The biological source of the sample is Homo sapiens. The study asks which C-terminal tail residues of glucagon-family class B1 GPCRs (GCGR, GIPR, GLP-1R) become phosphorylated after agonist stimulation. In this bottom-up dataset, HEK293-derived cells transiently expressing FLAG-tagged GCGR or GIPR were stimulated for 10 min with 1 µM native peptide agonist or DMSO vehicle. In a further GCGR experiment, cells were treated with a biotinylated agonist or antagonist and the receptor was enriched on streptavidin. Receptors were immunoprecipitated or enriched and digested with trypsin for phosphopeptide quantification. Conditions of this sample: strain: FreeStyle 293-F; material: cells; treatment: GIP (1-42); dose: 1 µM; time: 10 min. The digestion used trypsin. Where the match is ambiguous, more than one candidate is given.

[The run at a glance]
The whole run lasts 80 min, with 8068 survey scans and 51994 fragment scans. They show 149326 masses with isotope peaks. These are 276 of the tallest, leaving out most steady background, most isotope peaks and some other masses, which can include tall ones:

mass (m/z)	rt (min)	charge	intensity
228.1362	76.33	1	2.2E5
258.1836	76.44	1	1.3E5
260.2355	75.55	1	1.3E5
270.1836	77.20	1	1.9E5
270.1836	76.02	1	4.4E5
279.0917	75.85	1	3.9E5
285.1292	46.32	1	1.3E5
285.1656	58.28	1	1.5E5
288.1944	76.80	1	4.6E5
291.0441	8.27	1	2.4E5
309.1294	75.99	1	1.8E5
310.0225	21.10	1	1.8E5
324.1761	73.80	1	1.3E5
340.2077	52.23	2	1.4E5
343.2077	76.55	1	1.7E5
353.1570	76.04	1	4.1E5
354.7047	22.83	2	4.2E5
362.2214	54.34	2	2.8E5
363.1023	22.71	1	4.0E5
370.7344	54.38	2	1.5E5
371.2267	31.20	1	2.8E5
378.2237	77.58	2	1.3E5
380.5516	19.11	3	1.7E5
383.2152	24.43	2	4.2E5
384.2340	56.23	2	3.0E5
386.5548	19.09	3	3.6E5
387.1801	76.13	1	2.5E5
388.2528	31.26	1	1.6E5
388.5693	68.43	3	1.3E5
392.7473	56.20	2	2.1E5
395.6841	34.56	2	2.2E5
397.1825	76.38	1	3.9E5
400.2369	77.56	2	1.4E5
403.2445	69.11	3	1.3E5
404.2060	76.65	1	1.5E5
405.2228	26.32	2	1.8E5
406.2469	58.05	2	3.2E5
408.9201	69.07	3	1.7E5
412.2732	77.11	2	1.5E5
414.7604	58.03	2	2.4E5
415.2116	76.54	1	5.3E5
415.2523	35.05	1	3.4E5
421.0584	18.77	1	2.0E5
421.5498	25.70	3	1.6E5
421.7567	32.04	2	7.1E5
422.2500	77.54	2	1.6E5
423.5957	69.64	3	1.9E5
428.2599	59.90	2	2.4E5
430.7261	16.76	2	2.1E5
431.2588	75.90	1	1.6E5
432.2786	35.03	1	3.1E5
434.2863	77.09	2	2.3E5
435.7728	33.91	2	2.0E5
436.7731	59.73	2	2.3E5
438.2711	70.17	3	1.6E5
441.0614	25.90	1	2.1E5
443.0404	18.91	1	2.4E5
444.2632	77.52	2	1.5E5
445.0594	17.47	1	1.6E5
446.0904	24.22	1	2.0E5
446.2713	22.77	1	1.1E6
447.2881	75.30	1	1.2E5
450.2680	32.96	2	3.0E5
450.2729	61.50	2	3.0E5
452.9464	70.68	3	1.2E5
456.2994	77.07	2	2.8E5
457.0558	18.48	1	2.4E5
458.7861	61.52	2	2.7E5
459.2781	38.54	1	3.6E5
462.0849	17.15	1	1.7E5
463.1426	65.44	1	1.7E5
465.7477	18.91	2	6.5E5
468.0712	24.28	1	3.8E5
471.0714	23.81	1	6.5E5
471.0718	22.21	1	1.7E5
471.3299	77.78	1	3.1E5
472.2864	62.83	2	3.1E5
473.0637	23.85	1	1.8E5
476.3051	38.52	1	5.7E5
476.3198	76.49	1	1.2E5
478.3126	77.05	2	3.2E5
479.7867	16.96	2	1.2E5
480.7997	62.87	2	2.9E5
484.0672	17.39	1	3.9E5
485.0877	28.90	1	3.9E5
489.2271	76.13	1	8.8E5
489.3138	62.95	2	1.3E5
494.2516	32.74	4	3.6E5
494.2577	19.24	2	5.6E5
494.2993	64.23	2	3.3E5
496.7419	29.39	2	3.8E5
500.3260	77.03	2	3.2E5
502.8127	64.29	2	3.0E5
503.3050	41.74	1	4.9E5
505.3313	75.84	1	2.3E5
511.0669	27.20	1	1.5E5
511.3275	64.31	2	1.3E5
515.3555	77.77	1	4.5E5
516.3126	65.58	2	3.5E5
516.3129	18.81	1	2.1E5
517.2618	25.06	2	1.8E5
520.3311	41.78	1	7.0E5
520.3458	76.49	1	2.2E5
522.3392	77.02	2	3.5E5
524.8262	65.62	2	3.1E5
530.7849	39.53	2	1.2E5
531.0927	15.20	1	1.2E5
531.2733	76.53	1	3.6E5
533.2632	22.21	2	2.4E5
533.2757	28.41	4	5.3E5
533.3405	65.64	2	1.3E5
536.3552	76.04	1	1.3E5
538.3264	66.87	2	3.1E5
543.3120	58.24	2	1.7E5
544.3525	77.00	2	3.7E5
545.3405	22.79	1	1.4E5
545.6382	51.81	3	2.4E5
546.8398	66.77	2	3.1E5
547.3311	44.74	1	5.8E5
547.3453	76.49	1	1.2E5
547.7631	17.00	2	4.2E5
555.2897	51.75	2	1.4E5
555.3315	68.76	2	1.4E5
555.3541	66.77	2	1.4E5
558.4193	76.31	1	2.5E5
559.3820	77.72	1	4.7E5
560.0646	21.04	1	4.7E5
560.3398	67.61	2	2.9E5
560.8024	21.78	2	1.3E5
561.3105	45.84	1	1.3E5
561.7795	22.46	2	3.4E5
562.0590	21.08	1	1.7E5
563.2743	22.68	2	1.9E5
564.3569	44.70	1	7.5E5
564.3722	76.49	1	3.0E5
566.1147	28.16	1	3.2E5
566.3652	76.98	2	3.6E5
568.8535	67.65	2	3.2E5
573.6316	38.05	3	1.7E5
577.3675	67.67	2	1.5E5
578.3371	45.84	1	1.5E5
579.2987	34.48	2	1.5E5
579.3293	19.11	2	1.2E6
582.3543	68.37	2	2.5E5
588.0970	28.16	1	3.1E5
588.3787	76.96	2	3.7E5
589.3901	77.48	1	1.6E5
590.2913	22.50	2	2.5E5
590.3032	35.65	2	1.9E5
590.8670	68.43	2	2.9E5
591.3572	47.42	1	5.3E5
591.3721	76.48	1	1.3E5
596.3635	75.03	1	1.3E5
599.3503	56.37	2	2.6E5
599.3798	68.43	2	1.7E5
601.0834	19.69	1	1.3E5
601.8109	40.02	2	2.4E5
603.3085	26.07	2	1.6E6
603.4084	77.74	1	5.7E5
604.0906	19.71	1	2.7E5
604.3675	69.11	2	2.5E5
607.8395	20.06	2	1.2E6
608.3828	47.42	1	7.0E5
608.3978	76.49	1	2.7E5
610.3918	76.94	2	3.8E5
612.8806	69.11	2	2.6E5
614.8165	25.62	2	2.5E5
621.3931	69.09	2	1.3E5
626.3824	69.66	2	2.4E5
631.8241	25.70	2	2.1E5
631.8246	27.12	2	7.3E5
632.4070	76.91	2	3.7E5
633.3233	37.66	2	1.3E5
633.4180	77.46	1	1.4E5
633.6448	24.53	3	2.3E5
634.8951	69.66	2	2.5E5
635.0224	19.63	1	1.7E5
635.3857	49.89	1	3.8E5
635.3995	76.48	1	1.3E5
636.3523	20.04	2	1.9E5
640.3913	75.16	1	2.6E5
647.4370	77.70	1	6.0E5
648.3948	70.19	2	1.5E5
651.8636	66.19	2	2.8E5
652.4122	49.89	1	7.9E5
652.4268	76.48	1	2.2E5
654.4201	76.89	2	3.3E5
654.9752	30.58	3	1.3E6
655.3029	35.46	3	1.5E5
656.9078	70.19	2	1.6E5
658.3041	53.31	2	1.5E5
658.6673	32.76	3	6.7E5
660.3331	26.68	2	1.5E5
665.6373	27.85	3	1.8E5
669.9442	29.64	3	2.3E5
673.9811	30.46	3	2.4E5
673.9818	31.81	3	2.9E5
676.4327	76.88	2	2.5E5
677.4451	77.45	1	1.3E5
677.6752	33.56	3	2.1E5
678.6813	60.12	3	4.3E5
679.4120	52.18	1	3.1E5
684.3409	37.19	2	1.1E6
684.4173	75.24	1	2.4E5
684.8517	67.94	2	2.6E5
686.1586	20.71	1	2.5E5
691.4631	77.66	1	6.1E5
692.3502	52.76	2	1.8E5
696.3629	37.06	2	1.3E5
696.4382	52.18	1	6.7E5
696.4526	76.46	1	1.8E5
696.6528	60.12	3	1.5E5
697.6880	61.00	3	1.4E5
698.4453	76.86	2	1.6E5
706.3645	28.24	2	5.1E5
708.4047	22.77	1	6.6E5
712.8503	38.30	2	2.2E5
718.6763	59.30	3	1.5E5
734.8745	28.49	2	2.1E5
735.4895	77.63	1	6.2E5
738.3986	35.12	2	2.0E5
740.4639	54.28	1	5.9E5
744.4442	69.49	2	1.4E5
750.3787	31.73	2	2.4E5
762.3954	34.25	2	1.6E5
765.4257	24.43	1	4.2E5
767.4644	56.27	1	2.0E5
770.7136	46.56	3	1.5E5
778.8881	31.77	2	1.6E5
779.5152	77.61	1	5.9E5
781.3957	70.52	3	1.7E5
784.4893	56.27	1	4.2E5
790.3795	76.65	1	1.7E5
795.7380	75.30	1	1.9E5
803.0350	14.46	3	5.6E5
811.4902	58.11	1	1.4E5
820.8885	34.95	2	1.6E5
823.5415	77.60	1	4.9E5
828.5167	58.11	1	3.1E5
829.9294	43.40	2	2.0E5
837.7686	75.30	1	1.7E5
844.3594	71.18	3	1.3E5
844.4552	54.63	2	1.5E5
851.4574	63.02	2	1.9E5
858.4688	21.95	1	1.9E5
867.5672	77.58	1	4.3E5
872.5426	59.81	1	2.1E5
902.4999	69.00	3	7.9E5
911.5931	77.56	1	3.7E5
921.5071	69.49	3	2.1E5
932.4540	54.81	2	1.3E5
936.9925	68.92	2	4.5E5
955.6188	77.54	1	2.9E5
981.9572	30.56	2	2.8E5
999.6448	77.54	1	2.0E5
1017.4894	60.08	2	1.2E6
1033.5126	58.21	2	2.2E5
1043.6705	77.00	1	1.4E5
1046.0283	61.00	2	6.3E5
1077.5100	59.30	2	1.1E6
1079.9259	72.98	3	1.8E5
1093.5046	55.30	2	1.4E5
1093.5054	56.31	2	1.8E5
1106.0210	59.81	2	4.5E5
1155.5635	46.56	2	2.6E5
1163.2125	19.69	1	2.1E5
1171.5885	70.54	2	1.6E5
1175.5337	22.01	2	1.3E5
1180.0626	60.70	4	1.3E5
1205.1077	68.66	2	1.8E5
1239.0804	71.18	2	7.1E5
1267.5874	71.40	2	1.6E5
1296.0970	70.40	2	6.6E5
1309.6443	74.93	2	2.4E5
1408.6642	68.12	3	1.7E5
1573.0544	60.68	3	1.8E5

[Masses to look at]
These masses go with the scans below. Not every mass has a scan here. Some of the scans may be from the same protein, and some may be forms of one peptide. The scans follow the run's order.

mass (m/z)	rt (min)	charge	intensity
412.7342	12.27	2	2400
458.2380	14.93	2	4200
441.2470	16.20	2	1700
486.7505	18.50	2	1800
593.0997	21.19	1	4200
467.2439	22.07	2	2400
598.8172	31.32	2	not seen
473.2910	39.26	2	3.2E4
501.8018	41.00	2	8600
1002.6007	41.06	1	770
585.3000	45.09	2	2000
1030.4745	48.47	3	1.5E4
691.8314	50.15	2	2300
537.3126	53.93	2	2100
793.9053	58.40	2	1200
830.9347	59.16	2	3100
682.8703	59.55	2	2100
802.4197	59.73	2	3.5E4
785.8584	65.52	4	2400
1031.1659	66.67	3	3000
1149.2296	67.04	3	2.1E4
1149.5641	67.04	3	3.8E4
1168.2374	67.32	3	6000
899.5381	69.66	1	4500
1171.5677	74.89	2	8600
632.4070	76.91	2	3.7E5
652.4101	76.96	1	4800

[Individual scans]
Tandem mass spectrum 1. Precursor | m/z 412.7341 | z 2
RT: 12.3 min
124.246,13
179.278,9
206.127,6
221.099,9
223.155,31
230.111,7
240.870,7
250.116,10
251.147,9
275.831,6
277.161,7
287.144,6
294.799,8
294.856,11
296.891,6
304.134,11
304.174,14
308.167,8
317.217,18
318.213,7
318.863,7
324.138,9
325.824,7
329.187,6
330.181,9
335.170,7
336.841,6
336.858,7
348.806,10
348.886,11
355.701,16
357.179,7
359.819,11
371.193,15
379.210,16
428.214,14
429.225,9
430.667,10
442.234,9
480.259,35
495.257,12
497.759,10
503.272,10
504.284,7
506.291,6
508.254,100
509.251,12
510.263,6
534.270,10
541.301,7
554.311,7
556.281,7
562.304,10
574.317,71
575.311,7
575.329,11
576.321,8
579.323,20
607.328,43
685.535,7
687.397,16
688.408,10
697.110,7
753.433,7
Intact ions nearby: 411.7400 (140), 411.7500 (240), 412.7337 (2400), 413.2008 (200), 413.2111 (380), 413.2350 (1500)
Interpretation: HLAGEVAK [98%]
Fragment ions:
508.254 b5+
574.317 y6+
607.328 b6+
223.155 a2+
579.323 a6+
317.217 y3+
379.210 b4+
687.397 y7+
371.193 internal-LAGE
304.174 b3-H2O+
251.147 b2+
357.179 internal-AGEV

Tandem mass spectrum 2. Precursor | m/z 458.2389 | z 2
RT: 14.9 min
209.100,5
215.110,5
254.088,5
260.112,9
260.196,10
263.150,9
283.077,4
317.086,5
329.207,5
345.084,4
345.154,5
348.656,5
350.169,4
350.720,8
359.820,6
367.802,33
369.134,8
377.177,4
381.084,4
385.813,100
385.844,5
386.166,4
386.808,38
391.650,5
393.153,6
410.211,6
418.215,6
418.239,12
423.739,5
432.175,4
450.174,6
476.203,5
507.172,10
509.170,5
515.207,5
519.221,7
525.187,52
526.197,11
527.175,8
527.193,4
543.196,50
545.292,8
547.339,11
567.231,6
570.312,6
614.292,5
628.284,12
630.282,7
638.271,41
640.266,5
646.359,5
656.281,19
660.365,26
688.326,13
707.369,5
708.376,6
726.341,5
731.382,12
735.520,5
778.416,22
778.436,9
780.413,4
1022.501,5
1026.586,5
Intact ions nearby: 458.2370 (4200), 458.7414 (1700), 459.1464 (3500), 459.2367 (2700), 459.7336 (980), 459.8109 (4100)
Interpretation: HAC(+57.02)SSIIK [99%]
Fragment ions:
525.187 b5-H2O+
543.196 b5+
638.271 b6-H2O+
778.416 y7+
656.281 b6+
628.284 a6+
547.339 y5+
260.196 y2+
369.134 b3+
209.100 b2+
707.369 y6+

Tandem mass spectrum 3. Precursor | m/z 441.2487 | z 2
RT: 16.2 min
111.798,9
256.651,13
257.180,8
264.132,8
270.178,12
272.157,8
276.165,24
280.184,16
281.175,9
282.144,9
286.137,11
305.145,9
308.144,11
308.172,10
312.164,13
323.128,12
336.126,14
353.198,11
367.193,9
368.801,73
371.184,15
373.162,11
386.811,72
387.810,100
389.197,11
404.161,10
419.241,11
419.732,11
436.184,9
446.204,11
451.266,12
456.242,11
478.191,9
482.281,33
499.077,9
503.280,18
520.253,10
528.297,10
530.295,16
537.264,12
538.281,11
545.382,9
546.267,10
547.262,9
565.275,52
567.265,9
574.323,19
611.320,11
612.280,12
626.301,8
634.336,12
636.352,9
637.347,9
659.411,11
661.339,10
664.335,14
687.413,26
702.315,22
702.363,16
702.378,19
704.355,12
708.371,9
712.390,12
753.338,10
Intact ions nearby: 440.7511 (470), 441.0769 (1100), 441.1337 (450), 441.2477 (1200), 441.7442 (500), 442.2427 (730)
Interpretation: (+57.02)-HLAGEVAK [30%]; else H(+57.02)LAGEVAK [10%]; else something unlisted [60%]
Fragment ions (first sequence):
565.275 b5+
687.413 y7+
574.323 y6+
503.280 y5+
664.335 b6+
308.172 b2+
547.262 b5-H2O+
636.352 a6+

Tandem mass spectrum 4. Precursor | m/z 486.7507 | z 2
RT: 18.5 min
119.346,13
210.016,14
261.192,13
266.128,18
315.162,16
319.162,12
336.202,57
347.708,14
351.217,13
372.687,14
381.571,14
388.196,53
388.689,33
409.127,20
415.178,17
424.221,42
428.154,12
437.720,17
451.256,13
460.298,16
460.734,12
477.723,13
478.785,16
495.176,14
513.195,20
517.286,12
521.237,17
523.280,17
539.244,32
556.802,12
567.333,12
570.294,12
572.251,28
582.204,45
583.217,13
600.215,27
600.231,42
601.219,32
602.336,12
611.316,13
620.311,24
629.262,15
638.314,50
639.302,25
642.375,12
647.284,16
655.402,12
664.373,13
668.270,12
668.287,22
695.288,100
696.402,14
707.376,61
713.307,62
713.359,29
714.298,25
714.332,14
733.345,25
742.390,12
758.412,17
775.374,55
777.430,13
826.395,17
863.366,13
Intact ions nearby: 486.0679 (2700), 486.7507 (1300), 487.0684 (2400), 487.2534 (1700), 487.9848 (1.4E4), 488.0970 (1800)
Interpretation: (+57.02)-HAC(+57.02)SSIIK [25%]; else H(+57.02)AC(+57.02)SSIIK [10%]; else something unlisted [65%]
Fragment ions (first sequence):
695.288 b6-H2O+
713.307 b6+
707.376 y6+
582.204 b5-H2O+
600.215 b5+
513.195 b4+
266.128 b2+
826.395 b7+
495.176 b4-H2O+

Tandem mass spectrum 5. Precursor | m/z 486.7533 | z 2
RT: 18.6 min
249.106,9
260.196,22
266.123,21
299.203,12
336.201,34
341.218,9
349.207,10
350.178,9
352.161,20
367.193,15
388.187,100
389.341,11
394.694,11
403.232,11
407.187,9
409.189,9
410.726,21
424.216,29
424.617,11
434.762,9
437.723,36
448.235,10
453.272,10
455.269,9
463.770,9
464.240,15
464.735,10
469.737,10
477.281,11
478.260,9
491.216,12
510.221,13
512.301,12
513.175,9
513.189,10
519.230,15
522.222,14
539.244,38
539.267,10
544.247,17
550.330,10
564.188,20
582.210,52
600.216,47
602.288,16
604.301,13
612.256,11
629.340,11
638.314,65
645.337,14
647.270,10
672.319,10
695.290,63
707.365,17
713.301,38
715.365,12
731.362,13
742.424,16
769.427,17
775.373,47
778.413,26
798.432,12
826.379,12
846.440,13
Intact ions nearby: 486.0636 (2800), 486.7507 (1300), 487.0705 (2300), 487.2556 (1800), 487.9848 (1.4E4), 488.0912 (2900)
Interpretation: (+57.02)-HAC(+57.02)SSIIK [45%]; else H(+57.02)AC(+57.02)SSIIK [40%]
Fragment ions (first sequence):
695.290 b6-H2O+
582.210 b5-H2O+
600.216 b5+
713.301 b6+
778.413 y7+
260.196 y2+
266.123 b2+
707.365 y6+
826.379 b7+
513.189 b4+

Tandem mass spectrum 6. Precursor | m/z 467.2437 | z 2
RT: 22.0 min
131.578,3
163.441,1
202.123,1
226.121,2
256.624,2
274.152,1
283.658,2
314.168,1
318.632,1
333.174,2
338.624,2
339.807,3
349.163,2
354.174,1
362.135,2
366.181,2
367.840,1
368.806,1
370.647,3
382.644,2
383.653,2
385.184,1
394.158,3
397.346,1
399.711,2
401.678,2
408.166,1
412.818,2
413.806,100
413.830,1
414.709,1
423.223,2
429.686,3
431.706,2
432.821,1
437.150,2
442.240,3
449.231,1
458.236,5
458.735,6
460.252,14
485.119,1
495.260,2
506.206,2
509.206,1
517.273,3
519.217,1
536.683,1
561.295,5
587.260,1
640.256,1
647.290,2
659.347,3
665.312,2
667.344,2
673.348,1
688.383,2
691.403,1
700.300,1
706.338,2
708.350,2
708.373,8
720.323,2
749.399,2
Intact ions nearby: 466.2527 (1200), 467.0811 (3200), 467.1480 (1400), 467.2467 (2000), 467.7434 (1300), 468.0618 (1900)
Interpretation: QPFTPTSR [90%]
Fragment ions:
460.252 y4+
708.373 y6+
458.735 parent-NH3++
561.295 y5+
458.236 parent-H2O++
442.240 y4-H2O+
226.121 b2+

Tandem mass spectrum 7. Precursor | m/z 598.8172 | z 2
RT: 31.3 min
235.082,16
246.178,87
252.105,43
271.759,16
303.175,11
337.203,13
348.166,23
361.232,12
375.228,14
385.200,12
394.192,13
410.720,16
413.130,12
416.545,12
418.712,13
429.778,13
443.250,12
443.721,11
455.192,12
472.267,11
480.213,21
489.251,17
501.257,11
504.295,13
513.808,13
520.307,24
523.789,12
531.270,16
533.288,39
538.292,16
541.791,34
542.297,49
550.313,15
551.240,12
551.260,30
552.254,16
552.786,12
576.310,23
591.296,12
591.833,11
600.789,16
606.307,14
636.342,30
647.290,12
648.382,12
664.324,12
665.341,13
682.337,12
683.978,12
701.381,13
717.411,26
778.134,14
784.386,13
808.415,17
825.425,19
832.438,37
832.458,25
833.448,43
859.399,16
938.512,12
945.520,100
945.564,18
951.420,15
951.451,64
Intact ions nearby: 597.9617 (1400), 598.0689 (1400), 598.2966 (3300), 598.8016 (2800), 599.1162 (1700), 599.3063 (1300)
Interpretation: (+57.02)-GHLDALTADVK [65%]; else GH(+57.02)LDALTADVK [15%]; else something unlisted [20%]
Fragment ions (first sequence):
945.520 y9+
246.178 y2+
951.451 b9+
252.105 b2+
533.288 y5+
832.438 y8+
541.791 y10++
551.260 b5+
636.342 a6+
717.411 y7+
480.213 b4+
418.712 b8++
337.203 a3+
664.324 b6+

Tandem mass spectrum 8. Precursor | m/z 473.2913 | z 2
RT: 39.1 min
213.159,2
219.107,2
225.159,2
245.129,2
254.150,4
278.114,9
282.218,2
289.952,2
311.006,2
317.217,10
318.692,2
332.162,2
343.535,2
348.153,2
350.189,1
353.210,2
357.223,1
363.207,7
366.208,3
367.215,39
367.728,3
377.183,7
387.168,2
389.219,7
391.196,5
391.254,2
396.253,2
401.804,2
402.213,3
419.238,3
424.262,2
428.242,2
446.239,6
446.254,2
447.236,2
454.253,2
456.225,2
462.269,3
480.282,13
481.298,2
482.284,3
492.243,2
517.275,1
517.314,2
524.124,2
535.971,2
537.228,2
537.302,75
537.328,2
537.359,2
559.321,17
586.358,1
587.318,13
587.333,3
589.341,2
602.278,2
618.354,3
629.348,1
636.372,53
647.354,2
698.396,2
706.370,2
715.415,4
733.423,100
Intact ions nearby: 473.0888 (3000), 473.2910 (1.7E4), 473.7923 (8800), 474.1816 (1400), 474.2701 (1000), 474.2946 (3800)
Interpretation: LVPVGYGIK [99%]
Fragment ions:
733.423 y7+
537.302 y5+
636.372 y6+
367.215 y7++
480.282 y4+
587.318 internal-PVGYGI
317.217 y3+
278.114 internal-GYG
377.183 internal-VGYG
391.196 internal-GYGI
254.150 internal-PVG
462.269 y4-H2O+
318.692 y6++
213.159 b2+
282.218 a3+

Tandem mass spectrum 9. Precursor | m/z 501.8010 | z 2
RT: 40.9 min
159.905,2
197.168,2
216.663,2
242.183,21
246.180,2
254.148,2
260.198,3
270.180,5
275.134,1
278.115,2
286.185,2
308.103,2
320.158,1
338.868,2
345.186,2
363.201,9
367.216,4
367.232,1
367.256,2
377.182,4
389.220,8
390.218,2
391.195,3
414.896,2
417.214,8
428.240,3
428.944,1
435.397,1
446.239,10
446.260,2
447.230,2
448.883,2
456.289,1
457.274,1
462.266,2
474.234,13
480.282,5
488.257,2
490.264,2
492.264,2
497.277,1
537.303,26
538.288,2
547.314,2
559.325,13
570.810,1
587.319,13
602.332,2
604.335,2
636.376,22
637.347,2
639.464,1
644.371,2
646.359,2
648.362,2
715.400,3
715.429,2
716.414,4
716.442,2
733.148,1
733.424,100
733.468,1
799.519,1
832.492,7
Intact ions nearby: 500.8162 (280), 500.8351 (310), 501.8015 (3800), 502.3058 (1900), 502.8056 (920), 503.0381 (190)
Against scan 8, this peptide measures about 57.02 Da heavier. Shared peaks include scan 8's y4+, y5+, y6+, y7+ and y7++. Moved by the same mass: that scan's b2+ to 270.180.
Interpretation: (+57.02)-LVPVGYGIK [85%]; else something unlisted [15%]
Fragment ions:
733.424 y7+
537.303 y5+
636.376 y6+
242.183 a2+
474.234 internal-PVGYG
587.319 internal-PVGYGI
417.214 internal-PVGY
832.492 y8+
270.180 b2+
480.282 y4+
367.216 y7++
377.182 internal-VGYG
391.195 internal-GYGI
260.198 y2+
278.115 internal-GYG
254.148 internal-PVG
320.158 internal-VGY
367.232 b3+

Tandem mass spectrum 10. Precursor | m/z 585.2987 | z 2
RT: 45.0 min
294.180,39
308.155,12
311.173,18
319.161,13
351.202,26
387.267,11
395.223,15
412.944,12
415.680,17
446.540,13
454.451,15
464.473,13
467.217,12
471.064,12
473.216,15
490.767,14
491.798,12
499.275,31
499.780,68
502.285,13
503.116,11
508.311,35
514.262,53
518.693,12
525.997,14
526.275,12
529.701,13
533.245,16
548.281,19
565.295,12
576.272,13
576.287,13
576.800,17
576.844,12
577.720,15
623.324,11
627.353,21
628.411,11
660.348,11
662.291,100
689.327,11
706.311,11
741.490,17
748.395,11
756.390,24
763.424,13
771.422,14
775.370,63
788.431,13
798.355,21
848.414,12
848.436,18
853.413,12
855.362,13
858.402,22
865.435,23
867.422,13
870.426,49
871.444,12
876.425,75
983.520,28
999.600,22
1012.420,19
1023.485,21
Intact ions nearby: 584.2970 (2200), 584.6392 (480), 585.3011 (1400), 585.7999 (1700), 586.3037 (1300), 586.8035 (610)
Interpretation: (+57.02)-DRGFELTFK [60%]; else D(+57.02)RGFELTFK [25%]; else something unlisted [15%]
Fragment ions (first sequence):
662.291 b5+
876.425 b7+
775.370 b6+
294.180 y2+
508.311 y4+
499.275 y8++
858.402 b7-H2O+
1023.485 b8+
533.245 b4+
490.767 y8-NH3++
576.287 parent-H2O++

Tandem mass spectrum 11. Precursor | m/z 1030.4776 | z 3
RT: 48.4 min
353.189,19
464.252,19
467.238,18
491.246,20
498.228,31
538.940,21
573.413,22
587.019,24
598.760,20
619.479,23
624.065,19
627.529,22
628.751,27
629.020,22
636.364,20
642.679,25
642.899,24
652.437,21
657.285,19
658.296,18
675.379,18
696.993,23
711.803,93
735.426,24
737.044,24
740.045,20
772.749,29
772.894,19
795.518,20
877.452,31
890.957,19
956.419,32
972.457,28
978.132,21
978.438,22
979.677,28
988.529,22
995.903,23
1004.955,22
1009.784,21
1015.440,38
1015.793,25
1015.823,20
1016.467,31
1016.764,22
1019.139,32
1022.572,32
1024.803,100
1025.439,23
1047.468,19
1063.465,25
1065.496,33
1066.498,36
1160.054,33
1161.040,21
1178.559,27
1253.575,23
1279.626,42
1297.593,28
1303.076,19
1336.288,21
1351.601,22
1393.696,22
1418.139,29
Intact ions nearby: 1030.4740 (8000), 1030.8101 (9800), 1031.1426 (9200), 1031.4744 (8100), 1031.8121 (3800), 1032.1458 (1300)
Interpretation: (+57.02)-TPQNSADC(+57.02)TYNLSSTLTLTSTQYNSHK [30%]; else something unlisted [70%]
Fragment ions:
1024.803 parent-NH3+++
1279.626 y11+
1066.498 y9+ isotope
1065.496 y9+
1160.054 y20++
498.228 b4+
1178.559 y10+
1047.468 y9-H2O+
890.957 y16++
353.189 y3-H2O+
467.238 y4-H2O+

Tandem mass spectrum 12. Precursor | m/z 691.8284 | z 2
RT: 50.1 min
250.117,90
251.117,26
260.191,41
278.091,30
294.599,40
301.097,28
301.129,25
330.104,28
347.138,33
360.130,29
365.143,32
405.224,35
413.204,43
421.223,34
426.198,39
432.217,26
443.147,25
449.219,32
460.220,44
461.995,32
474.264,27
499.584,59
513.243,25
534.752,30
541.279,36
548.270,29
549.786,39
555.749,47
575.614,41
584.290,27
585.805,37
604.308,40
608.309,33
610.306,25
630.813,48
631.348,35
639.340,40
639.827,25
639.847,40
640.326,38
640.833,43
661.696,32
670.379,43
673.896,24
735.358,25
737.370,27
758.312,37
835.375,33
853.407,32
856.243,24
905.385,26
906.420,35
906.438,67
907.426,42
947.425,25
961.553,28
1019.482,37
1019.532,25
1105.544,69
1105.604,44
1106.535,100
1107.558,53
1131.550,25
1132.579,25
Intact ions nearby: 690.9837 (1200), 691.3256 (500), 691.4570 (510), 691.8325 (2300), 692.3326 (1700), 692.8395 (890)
Interpretation: (+57.02)-GYSLGNWVC(+57.02)AAK [40%]; else something unlisted [60%]
Fragment ions:
250.117 a2+
1105.544 y10+
460.220 b4-H2O+
347.138 b3-H2O+
835.375 b7+
449.219 y4+
365.143 b3+

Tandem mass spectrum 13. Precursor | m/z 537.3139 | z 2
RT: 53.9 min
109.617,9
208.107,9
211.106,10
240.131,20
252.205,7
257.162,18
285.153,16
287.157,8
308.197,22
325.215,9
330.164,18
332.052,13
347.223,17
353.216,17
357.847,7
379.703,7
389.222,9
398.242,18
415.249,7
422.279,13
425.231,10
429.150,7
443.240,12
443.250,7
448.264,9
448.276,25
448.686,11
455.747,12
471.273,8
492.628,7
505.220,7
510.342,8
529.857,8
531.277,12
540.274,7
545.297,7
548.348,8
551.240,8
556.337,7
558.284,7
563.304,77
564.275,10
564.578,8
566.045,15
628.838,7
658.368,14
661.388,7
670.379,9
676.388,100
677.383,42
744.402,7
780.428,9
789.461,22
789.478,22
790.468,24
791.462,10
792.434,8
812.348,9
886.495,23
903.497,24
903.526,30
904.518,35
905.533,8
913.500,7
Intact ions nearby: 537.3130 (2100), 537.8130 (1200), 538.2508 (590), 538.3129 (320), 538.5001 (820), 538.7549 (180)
Interpretation: (+57.02)-LNILDTLSK [90%]
Fragment ions:
676.388 y6+
563.304 y5+
903.526 y8+
448.276 y4+
886.495 y8-NH3+
789.478 y7+
257.162 a2+
330.164 internal-LDT
398.242 b3+
347.223 y3+
285.153 b2+
658.368 y6-H2O+
443.250 y8-H2O++
545.297 y5-H2O+

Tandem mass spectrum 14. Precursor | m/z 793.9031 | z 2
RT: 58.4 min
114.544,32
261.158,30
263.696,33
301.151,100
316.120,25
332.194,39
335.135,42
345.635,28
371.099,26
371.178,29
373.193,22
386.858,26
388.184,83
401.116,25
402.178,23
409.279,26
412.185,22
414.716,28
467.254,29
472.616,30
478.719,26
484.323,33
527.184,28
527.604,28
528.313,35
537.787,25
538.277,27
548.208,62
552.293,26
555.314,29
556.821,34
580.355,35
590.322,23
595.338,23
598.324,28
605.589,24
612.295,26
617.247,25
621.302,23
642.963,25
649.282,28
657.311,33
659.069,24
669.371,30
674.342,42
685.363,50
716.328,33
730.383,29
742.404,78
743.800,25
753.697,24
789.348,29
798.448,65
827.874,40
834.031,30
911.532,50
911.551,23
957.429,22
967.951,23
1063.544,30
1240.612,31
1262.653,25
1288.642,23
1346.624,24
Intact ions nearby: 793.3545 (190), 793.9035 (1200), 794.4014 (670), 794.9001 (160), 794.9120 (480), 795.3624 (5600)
Interpretation: LFAPQQILQC(+57.02)SPAN [99%]
Fragment ions:
301.151 y3+
388.184 y4+
798.448 b7+
548.208 y5+
685.363 b6+
911.532 b8+
332.194 b3+
261.158 b2+
789.348 y7+
402.178 internal-LQC(+57.02)

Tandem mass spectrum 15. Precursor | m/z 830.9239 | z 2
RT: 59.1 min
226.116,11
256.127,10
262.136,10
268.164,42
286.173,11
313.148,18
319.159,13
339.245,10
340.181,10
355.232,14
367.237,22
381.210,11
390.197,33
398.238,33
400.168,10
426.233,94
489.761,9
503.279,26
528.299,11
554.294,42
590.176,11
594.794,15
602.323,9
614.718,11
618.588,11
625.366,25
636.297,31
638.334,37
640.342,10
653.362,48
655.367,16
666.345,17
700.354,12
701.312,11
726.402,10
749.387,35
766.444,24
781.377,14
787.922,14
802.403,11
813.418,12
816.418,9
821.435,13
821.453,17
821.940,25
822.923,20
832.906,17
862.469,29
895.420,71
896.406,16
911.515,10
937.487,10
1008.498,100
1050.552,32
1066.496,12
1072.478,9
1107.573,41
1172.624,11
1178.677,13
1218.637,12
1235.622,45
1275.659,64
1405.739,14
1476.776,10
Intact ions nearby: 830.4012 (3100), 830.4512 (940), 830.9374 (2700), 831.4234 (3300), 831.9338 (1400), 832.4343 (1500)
Interpretation: SPAGLQVLNDYLAD(+57.02)K [70%]; else something unlisted [30%]
Fragment ions:
1008.498 y8+
426.233 b5+
895.420 y7+
653.362 b7+
1235.622 y10+
554.294 b6+
1107.573 y9+
398.238 a5+
390.197 y3+
862.469 b9-H2O+
503.279 y4+
625.366 a7+
821.940 parent-H2O++
766.444 b8+
313.148 b4+
666.345 y5+
781.377 y6+
1405.739 y12+
319.159 y2+
226.116 internal-PAG
1476.776 y13+
256.127 b3+

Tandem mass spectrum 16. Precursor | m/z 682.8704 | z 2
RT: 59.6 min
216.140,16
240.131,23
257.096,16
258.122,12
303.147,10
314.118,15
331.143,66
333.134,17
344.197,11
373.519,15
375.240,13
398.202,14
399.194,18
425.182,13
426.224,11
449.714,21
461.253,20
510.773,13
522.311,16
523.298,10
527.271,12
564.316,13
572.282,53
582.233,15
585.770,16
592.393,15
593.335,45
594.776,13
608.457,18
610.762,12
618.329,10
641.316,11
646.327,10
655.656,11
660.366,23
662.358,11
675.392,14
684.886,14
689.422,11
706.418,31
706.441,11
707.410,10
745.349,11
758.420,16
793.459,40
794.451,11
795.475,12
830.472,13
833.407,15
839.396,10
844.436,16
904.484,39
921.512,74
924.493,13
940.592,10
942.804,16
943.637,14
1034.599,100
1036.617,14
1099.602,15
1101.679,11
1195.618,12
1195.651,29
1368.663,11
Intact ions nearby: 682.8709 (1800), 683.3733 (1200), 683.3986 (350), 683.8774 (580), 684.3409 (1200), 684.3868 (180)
Interpretation: (+57.02)-LC(+57.02)LQSIAFISR [85%]; else something unlisted [15%]
Fragment ions:
1034.599 y9+
921.512 y8+
331.143 b2+
572.282 b4+
593.335 y5+
793.459 y7+
904.484 y8-NH3+
706.418 y6+
461.253 y8++
522.311 y4+
375.240 y3+
426.224 b3-H2O+
641.316 b5-H2O+
303.147 a2+

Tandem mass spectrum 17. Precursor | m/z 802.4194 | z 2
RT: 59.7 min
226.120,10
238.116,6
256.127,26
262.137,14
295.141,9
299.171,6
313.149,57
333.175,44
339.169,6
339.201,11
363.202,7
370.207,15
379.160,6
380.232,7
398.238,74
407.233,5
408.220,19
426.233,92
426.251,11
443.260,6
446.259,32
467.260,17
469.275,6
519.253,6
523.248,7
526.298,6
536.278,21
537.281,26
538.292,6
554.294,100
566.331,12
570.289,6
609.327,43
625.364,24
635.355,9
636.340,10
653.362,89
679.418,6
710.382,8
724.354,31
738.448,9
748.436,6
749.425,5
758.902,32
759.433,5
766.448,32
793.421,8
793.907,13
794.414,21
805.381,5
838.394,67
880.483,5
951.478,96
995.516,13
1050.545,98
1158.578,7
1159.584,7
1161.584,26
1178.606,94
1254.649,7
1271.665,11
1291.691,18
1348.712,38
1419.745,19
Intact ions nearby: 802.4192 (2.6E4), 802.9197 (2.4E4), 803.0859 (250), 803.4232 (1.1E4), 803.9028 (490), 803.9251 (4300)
Interpretation: SPAGLQVLNDYLADK [99%]
Fragment ions:
554.294 b6+
1050.545 y9+
951.478 y8+
1178.606 y10+
426.233 b5+
653.362 b7+
398.238 a5+
838.394 y7+
313.149 b4+
333.175 y3+
609.327 y5+
1348.712 y12+
446.259 y4+
758.902 y14++
766.448 b8+
724.354 y6+
1161.584 y10-NH3+
256.127 b3+
625.364 a7+
536.278 b6-H2O+
794.414 parent-NH3++ isotope
1419.745 y13+
408.220 b5-H2O+
1291.691 y11+
467.260 internal-PAGLQ
370.207 internal-AGLQ
262.137 y2+
793.907 parent-NH3++
995.516 b10+
566.331 internal-PAGLQV
1271.665 b12+
339.201 internal-PAGL
636.340 b7-NH3+
226.120 internal-PAG
738.448 a8+
295.141 b4-H2O+
635.355 b7-H2O+
710.382 y13++
793.421 parent-H2O++
1159.584 b11+ isotope
1158.578 b11+
1254.649 b12-NH3+
748.436 b8-H2O+
238.116 b3-H2O+
299.171 internal-GLQ
526.298 a6+
749.425 b8-NH3+
880.483 b9+

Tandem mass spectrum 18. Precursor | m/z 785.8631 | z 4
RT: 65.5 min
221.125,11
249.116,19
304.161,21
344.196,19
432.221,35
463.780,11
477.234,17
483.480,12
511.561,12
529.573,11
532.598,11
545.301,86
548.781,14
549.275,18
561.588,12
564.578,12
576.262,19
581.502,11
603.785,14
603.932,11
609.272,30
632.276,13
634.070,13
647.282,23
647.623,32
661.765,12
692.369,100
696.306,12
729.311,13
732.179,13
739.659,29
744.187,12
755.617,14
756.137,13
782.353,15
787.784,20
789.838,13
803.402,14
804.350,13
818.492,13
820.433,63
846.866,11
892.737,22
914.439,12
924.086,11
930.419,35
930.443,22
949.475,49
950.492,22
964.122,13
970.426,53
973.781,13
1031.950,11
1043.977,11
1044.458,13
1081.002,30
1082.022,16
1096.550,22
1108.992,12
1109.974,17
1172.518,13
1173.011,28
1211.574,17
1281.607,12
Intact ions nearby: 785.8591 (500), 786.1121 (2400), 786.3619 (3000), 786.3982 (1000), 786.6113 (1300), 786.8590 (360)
Interpretation: FTLDC(+57.02)TH(+57.02)PVEDGIMDAANFEQFLQER [15%]; else (+57.02)-FTLDC(+57.02)THPVEDGIMDAANFEQFLQER [5%]; else FTLDC(+57.02)THPVEDGIM(+57.02)DAANFEQFLQER [5%]; else something unlisted [75%]
Fragment ions (first sequence):
692.369 y5+
545.301 y4+
820.433 y6+
949.475 y7+
432.221 y3+
1096.550 y8+
304.161 y2+
344.196 b3-H2O+
477.234 b4+
803.402 y6-NH3+
548.781 y8++
1281.607 y10+
221.125 a2+

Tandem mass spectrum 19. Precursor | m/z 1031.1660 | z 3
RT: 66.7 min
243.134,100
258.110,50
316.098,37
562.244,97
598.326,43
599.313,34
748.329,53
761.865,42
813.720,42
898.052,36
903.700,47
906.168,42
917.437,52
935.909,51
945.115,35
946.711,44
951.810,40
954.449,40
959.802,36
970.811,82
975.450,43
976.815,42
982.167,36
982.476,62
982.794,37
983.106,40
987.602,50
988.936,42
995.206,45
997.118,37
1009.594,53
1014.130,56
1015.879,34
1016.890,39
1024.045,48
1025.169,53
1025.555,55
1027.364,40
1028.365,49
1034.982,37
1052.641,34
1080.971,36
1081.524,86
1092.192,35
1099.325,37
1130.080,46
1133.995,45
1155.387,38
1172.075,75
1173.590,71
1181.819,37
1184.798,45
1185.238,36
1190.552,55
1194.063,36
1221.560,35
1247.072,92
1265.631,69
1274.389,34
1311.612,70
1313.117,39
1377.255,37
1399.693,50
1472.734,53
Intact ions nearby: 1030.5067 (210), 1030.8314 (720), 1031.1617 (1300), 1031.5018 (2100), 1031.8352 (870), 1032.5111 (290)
Interpretation: EIVQQLIDEYHAATRPDYISWGTQEQ selected as M+1 [70%]; else EIVQQ(+0.98)LIDEYHAATRPDYISWGTQEQ [10%]; else something unlisted [20%]
Fragment ions (first sequence):
243.134 b2+
562.244 y5+
1247.072 y21++
1172.075 b20++
1190.552 y20++
1025.169 parent-NH3+++
748.329 y6+
1472.734 b25++
258.110 y2-H2O+
1399.693 b24-NH3++
1133.995 y19++
598.326 b5+

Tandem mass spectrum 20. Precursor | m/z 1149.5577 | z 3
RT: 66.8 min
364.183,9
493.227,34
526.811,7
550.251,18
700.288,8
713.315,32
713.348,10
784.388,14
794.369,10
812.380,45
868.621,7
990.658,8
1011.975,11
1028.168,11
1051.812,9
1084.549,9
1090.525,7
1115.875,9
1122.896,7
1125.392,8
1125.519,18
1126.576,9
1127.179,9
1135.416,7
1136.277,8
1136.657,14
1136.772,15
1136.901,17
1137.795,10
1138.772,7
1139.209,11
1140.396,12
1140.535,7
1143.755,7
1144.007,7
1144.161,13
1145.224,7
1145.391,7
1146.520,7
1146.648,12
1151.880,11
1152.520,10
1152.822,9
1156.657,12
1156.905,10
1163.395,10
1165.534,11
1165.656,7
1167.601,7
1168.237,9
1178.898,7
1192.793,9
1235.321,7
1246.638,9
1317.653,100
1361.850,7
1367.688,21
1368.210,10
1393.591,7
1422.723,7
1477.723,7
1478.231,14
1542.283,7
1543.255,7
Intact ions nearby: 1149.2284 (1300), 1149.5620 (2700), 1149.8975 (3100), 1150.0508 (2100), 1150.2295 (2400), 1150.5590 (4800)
Interpretation: SYIEGYVPSQADVAVFEAVSSPPPADLC(+57.02)HALR selected as M+1 [45%]; else SYIEGYVPSQ(+0.98)ADVAVFEAVSSPPPADLC(+57.02)HALR [10%]; else something unlisted [45%]
Fragment ions (first sequence):
1317.653 y25++
812.380 b7+
493.227 b4+
713.315 b6+
550.251 b5+
784.388 a7+
1028.168 y29+++
794.369 b7-H2O+
1246.638 y11+
364.183 b3+

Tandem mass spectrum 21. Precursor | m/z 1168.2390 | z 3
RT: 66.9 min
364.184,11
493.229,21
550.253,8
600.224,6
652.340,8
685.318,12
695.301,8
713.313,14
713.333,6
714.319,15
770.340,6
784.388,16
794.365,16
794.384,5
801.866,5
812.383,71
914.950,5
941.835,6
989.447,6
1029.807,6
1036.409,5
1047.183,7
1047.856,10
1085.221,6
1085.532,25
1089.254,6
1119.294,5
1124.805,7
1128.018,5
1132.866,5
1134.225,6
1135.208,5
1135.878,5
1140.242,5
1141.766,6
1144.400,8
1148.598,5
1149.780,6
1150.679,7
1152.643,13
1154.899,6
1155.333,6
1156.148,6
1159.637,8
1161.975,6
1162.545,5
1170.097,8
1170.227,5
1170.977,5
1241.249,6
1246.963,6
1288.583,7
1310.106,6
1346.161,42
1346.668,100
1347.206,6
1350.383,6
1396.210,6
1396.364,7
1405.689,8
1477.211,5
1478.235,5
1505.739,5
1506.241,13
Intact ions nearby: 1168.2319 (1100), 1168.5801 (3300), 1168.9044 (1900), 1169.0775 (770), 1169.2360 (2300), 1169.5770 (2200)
Interpretation: SYIEGYVPSQADVAVFEAVSSPPPADLC(+57.02)H(+57.02)ALR [25%]; else SYIEGYVPSQADVAVFEAVSSPPPAD(+57.02)LC(+57.02)HALR [5%]; else something unlisted [70%]
Fragment ions (first sequence):
1346.668 y25++ isotope
812.383 b7+
1346.161 y25++
493.229 b4+
784.388 a7+
794.365 b7-H2O+
713.313 b6+
1506.241 y28++ isotope
685.318 a6+
364.184 b3+
550.253 b5+
695.301 b6-H2O+
1505.739 y28++

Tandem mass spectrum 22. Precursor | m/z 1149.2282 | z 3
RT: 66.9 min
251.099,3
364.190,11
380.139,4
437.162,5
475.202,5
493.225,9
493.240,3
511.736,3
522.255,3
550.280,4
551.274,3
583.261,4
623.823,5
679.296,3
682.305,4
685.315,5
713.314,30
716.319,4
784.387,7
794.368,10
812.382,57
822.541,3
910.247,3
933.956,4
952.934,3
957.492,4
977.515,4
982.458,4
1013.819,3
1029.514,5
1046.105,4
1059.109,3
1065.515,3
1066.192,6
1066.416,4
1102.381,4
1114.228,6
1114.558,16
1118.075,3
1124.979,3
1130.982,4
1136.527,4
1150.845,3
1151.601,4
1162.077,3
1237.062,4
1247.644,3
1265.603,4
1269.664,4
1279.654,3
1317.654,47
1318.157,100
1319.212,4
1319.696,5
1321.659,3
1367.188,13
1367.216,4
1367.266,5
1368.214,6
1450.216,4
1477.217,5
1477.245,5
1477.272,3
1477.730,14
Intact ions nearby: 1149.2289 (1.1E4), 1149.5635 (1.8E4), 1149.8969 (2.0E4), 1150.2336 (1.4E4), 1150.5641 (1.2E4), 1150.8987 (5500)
Interpretation: SYIEGYVPSQADVAVFEAVSSPPPADLC(+57.02)HALR [60%]; else something unlisted [40%]
Fragment ions:
1318.157 y25++ isotope
812.382 b7+
1317.654 y25++
713.314 b6+
1477.730 y28++ isotope
1367.188 y26++
364.190 b3+
794.368 b7-H2O+
493.225 b4+
784.387 a7+
623.823 y11++
685.315 a6+
1477.217 y28++
933.956 y17++
251.099 b2+

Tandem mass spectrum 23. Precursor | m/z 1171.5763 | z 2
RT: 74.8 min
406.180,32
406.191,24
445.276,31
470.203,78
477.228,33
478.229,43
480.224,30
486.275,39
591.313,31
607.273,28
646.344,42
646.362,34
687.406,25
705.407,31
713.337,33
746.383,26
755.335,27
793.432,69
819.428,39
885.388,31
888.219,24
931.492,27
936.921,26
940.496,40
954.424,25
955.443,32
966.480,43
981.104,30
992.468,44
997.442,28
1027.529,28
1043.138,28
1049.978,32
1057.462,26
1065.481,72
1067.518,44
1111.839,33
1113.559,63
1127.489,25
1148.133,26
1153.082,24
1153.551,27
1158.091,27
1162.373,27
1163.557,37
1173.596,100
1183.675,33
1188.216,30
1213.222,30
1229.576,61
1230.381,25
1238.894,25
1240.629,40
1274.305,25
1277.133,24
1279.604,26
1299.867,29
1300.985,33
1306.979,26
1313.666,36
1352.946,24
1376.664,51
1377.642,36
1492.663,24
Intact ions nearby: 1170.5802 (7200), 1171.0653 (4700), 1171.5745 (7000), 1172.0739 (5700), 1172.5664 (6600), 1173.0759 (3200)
Interpretation: VIFSGSLDFFSDSFFNSAVQK [99%]
Fragment ions:
1065.481 y19++
793.432 y7+
1113.559 b10+
1229.576 y11+
1376.664 y12+
966.480 b9+
646.344 y6+
940.496 y8+
819.428 b8+
486.275 b5-H2O+
445.276 y4+
591.313 b6+
1027.529 y9+

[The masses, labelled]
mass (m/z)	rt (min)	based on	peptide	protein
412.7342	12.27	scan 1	HLAGEVAK	PSMD2
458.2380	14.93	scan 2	HAC(+57.02)SSIIK	XPO5
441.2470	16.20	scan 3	(+57.02)-HLAGEVAK (only a guess)	PSMD2, if the peptide is right
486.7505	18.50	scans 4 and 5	(+57.02)-HAC(+57.02)SSIIK (site uncertain)	XPO5
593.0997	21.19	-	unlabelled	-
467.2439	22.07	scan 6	QPFTPTSR	NUP107
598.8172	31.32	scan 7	(+57.02)-GHLDALTADVK (uncertain)	NUP107, if the peptide is right
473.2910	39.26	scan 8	LVPVGYGIK	EEF1B2
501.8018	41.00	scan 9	(+57.02)-LVPVGYGIK	EEF1B2
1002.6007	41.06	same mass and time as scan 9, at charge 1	(+57.02)-LVPVGYGIK	EEF1B2
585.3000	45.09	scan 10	(+57.02)-DRGFELTFK (site uncertain)	DDOST
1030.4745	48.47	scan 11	(+57.02)-TPQNSADC(+57.02)TYNLSSTLTLTSTQYNSHK (only a guess)	-
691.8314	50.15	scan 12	(+57.02)-GYSLGNWVC(+57.02)AAK (only a guess)	LYZ of Gallus gallus, a contaminant, if the peptide is right
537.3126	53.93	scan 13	(+57.02)-LNILDTLSK	PSMD2
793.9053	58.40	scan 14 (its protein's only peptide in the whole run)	LFAPQQILQC(+57.02)SPAN	TK1 (rests on one peptide)
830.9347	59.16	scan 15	SPAGLQVLNDYLAD(+57.02)K (uncertain)	EEF1B2, if the peptide is right
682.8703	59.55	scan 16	(+57.02)-LC(+57.02)LQSIAFISR	TMEM33
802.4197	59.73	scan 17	SPAGLQVLNDYLADK	EEF1B2
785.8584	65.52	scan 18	FTLDC(+57.02)TH(+57.02)PVEDGIMDAANFEQFLQER (only a guess)	RPL22, if the peptide is right
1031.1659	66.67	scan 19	EIVQQLIDEYHAATRPDYISWGTQEQ selected as M+1 (uncertain)	TUBG1, if the peptide is right
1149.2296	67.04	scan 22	SYIEGYVPSQADVAVFEAVSSPPPADLC(+57.02)HALR (uncertain)	EEF1B2, if the peptide is right
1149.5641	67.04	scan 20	SYIEGYVPSQADVAVFEAVSSPPPADLC(+57.02)HALR selected as M+1 (only a guess)	EEF1B2, if the peptide is right
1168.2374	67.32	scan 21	SYIEGYVPSQADVAVFEAVSSPPPADLC(+57.02)H(+57.02)ALR (only a guess)	EEF1B2, if the peptide is right
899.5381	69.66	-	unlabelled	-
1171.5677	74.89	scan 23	VIFSGSLDFFSDSFFNSAVQK	DDOST
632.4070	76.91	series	likely a PEG-type polymer or detergent, in a series 44.026 Da apart in neutral mass	-
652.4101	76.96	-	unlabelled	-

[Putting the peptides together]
- Scans 1 and 13: 2 peptides of 26S proteasome non-ATPase regulatory subunit 2 (PSMD2, Q13200). These scans cover residues 161-168 and 704-712 of its 908 residues. Scan 3 may belong here too.
- Scans 8, 9 and 17: 2 peptides of Elongation factor 1-beta (EEF1B2, P24534). These scans cover residues 8-22 and 177-185 of its 225 residues. Scans 15, 20, 21 and 22 may belong here too.
- Scans 10 and 23: 2 peptides of Dolichyl-diphosphooligosaccharide--protein glycosyltransferase 48 kDa subunit (DDOST, P39656). These scans cover residues 69-77 and 255-275 of its 456 residues.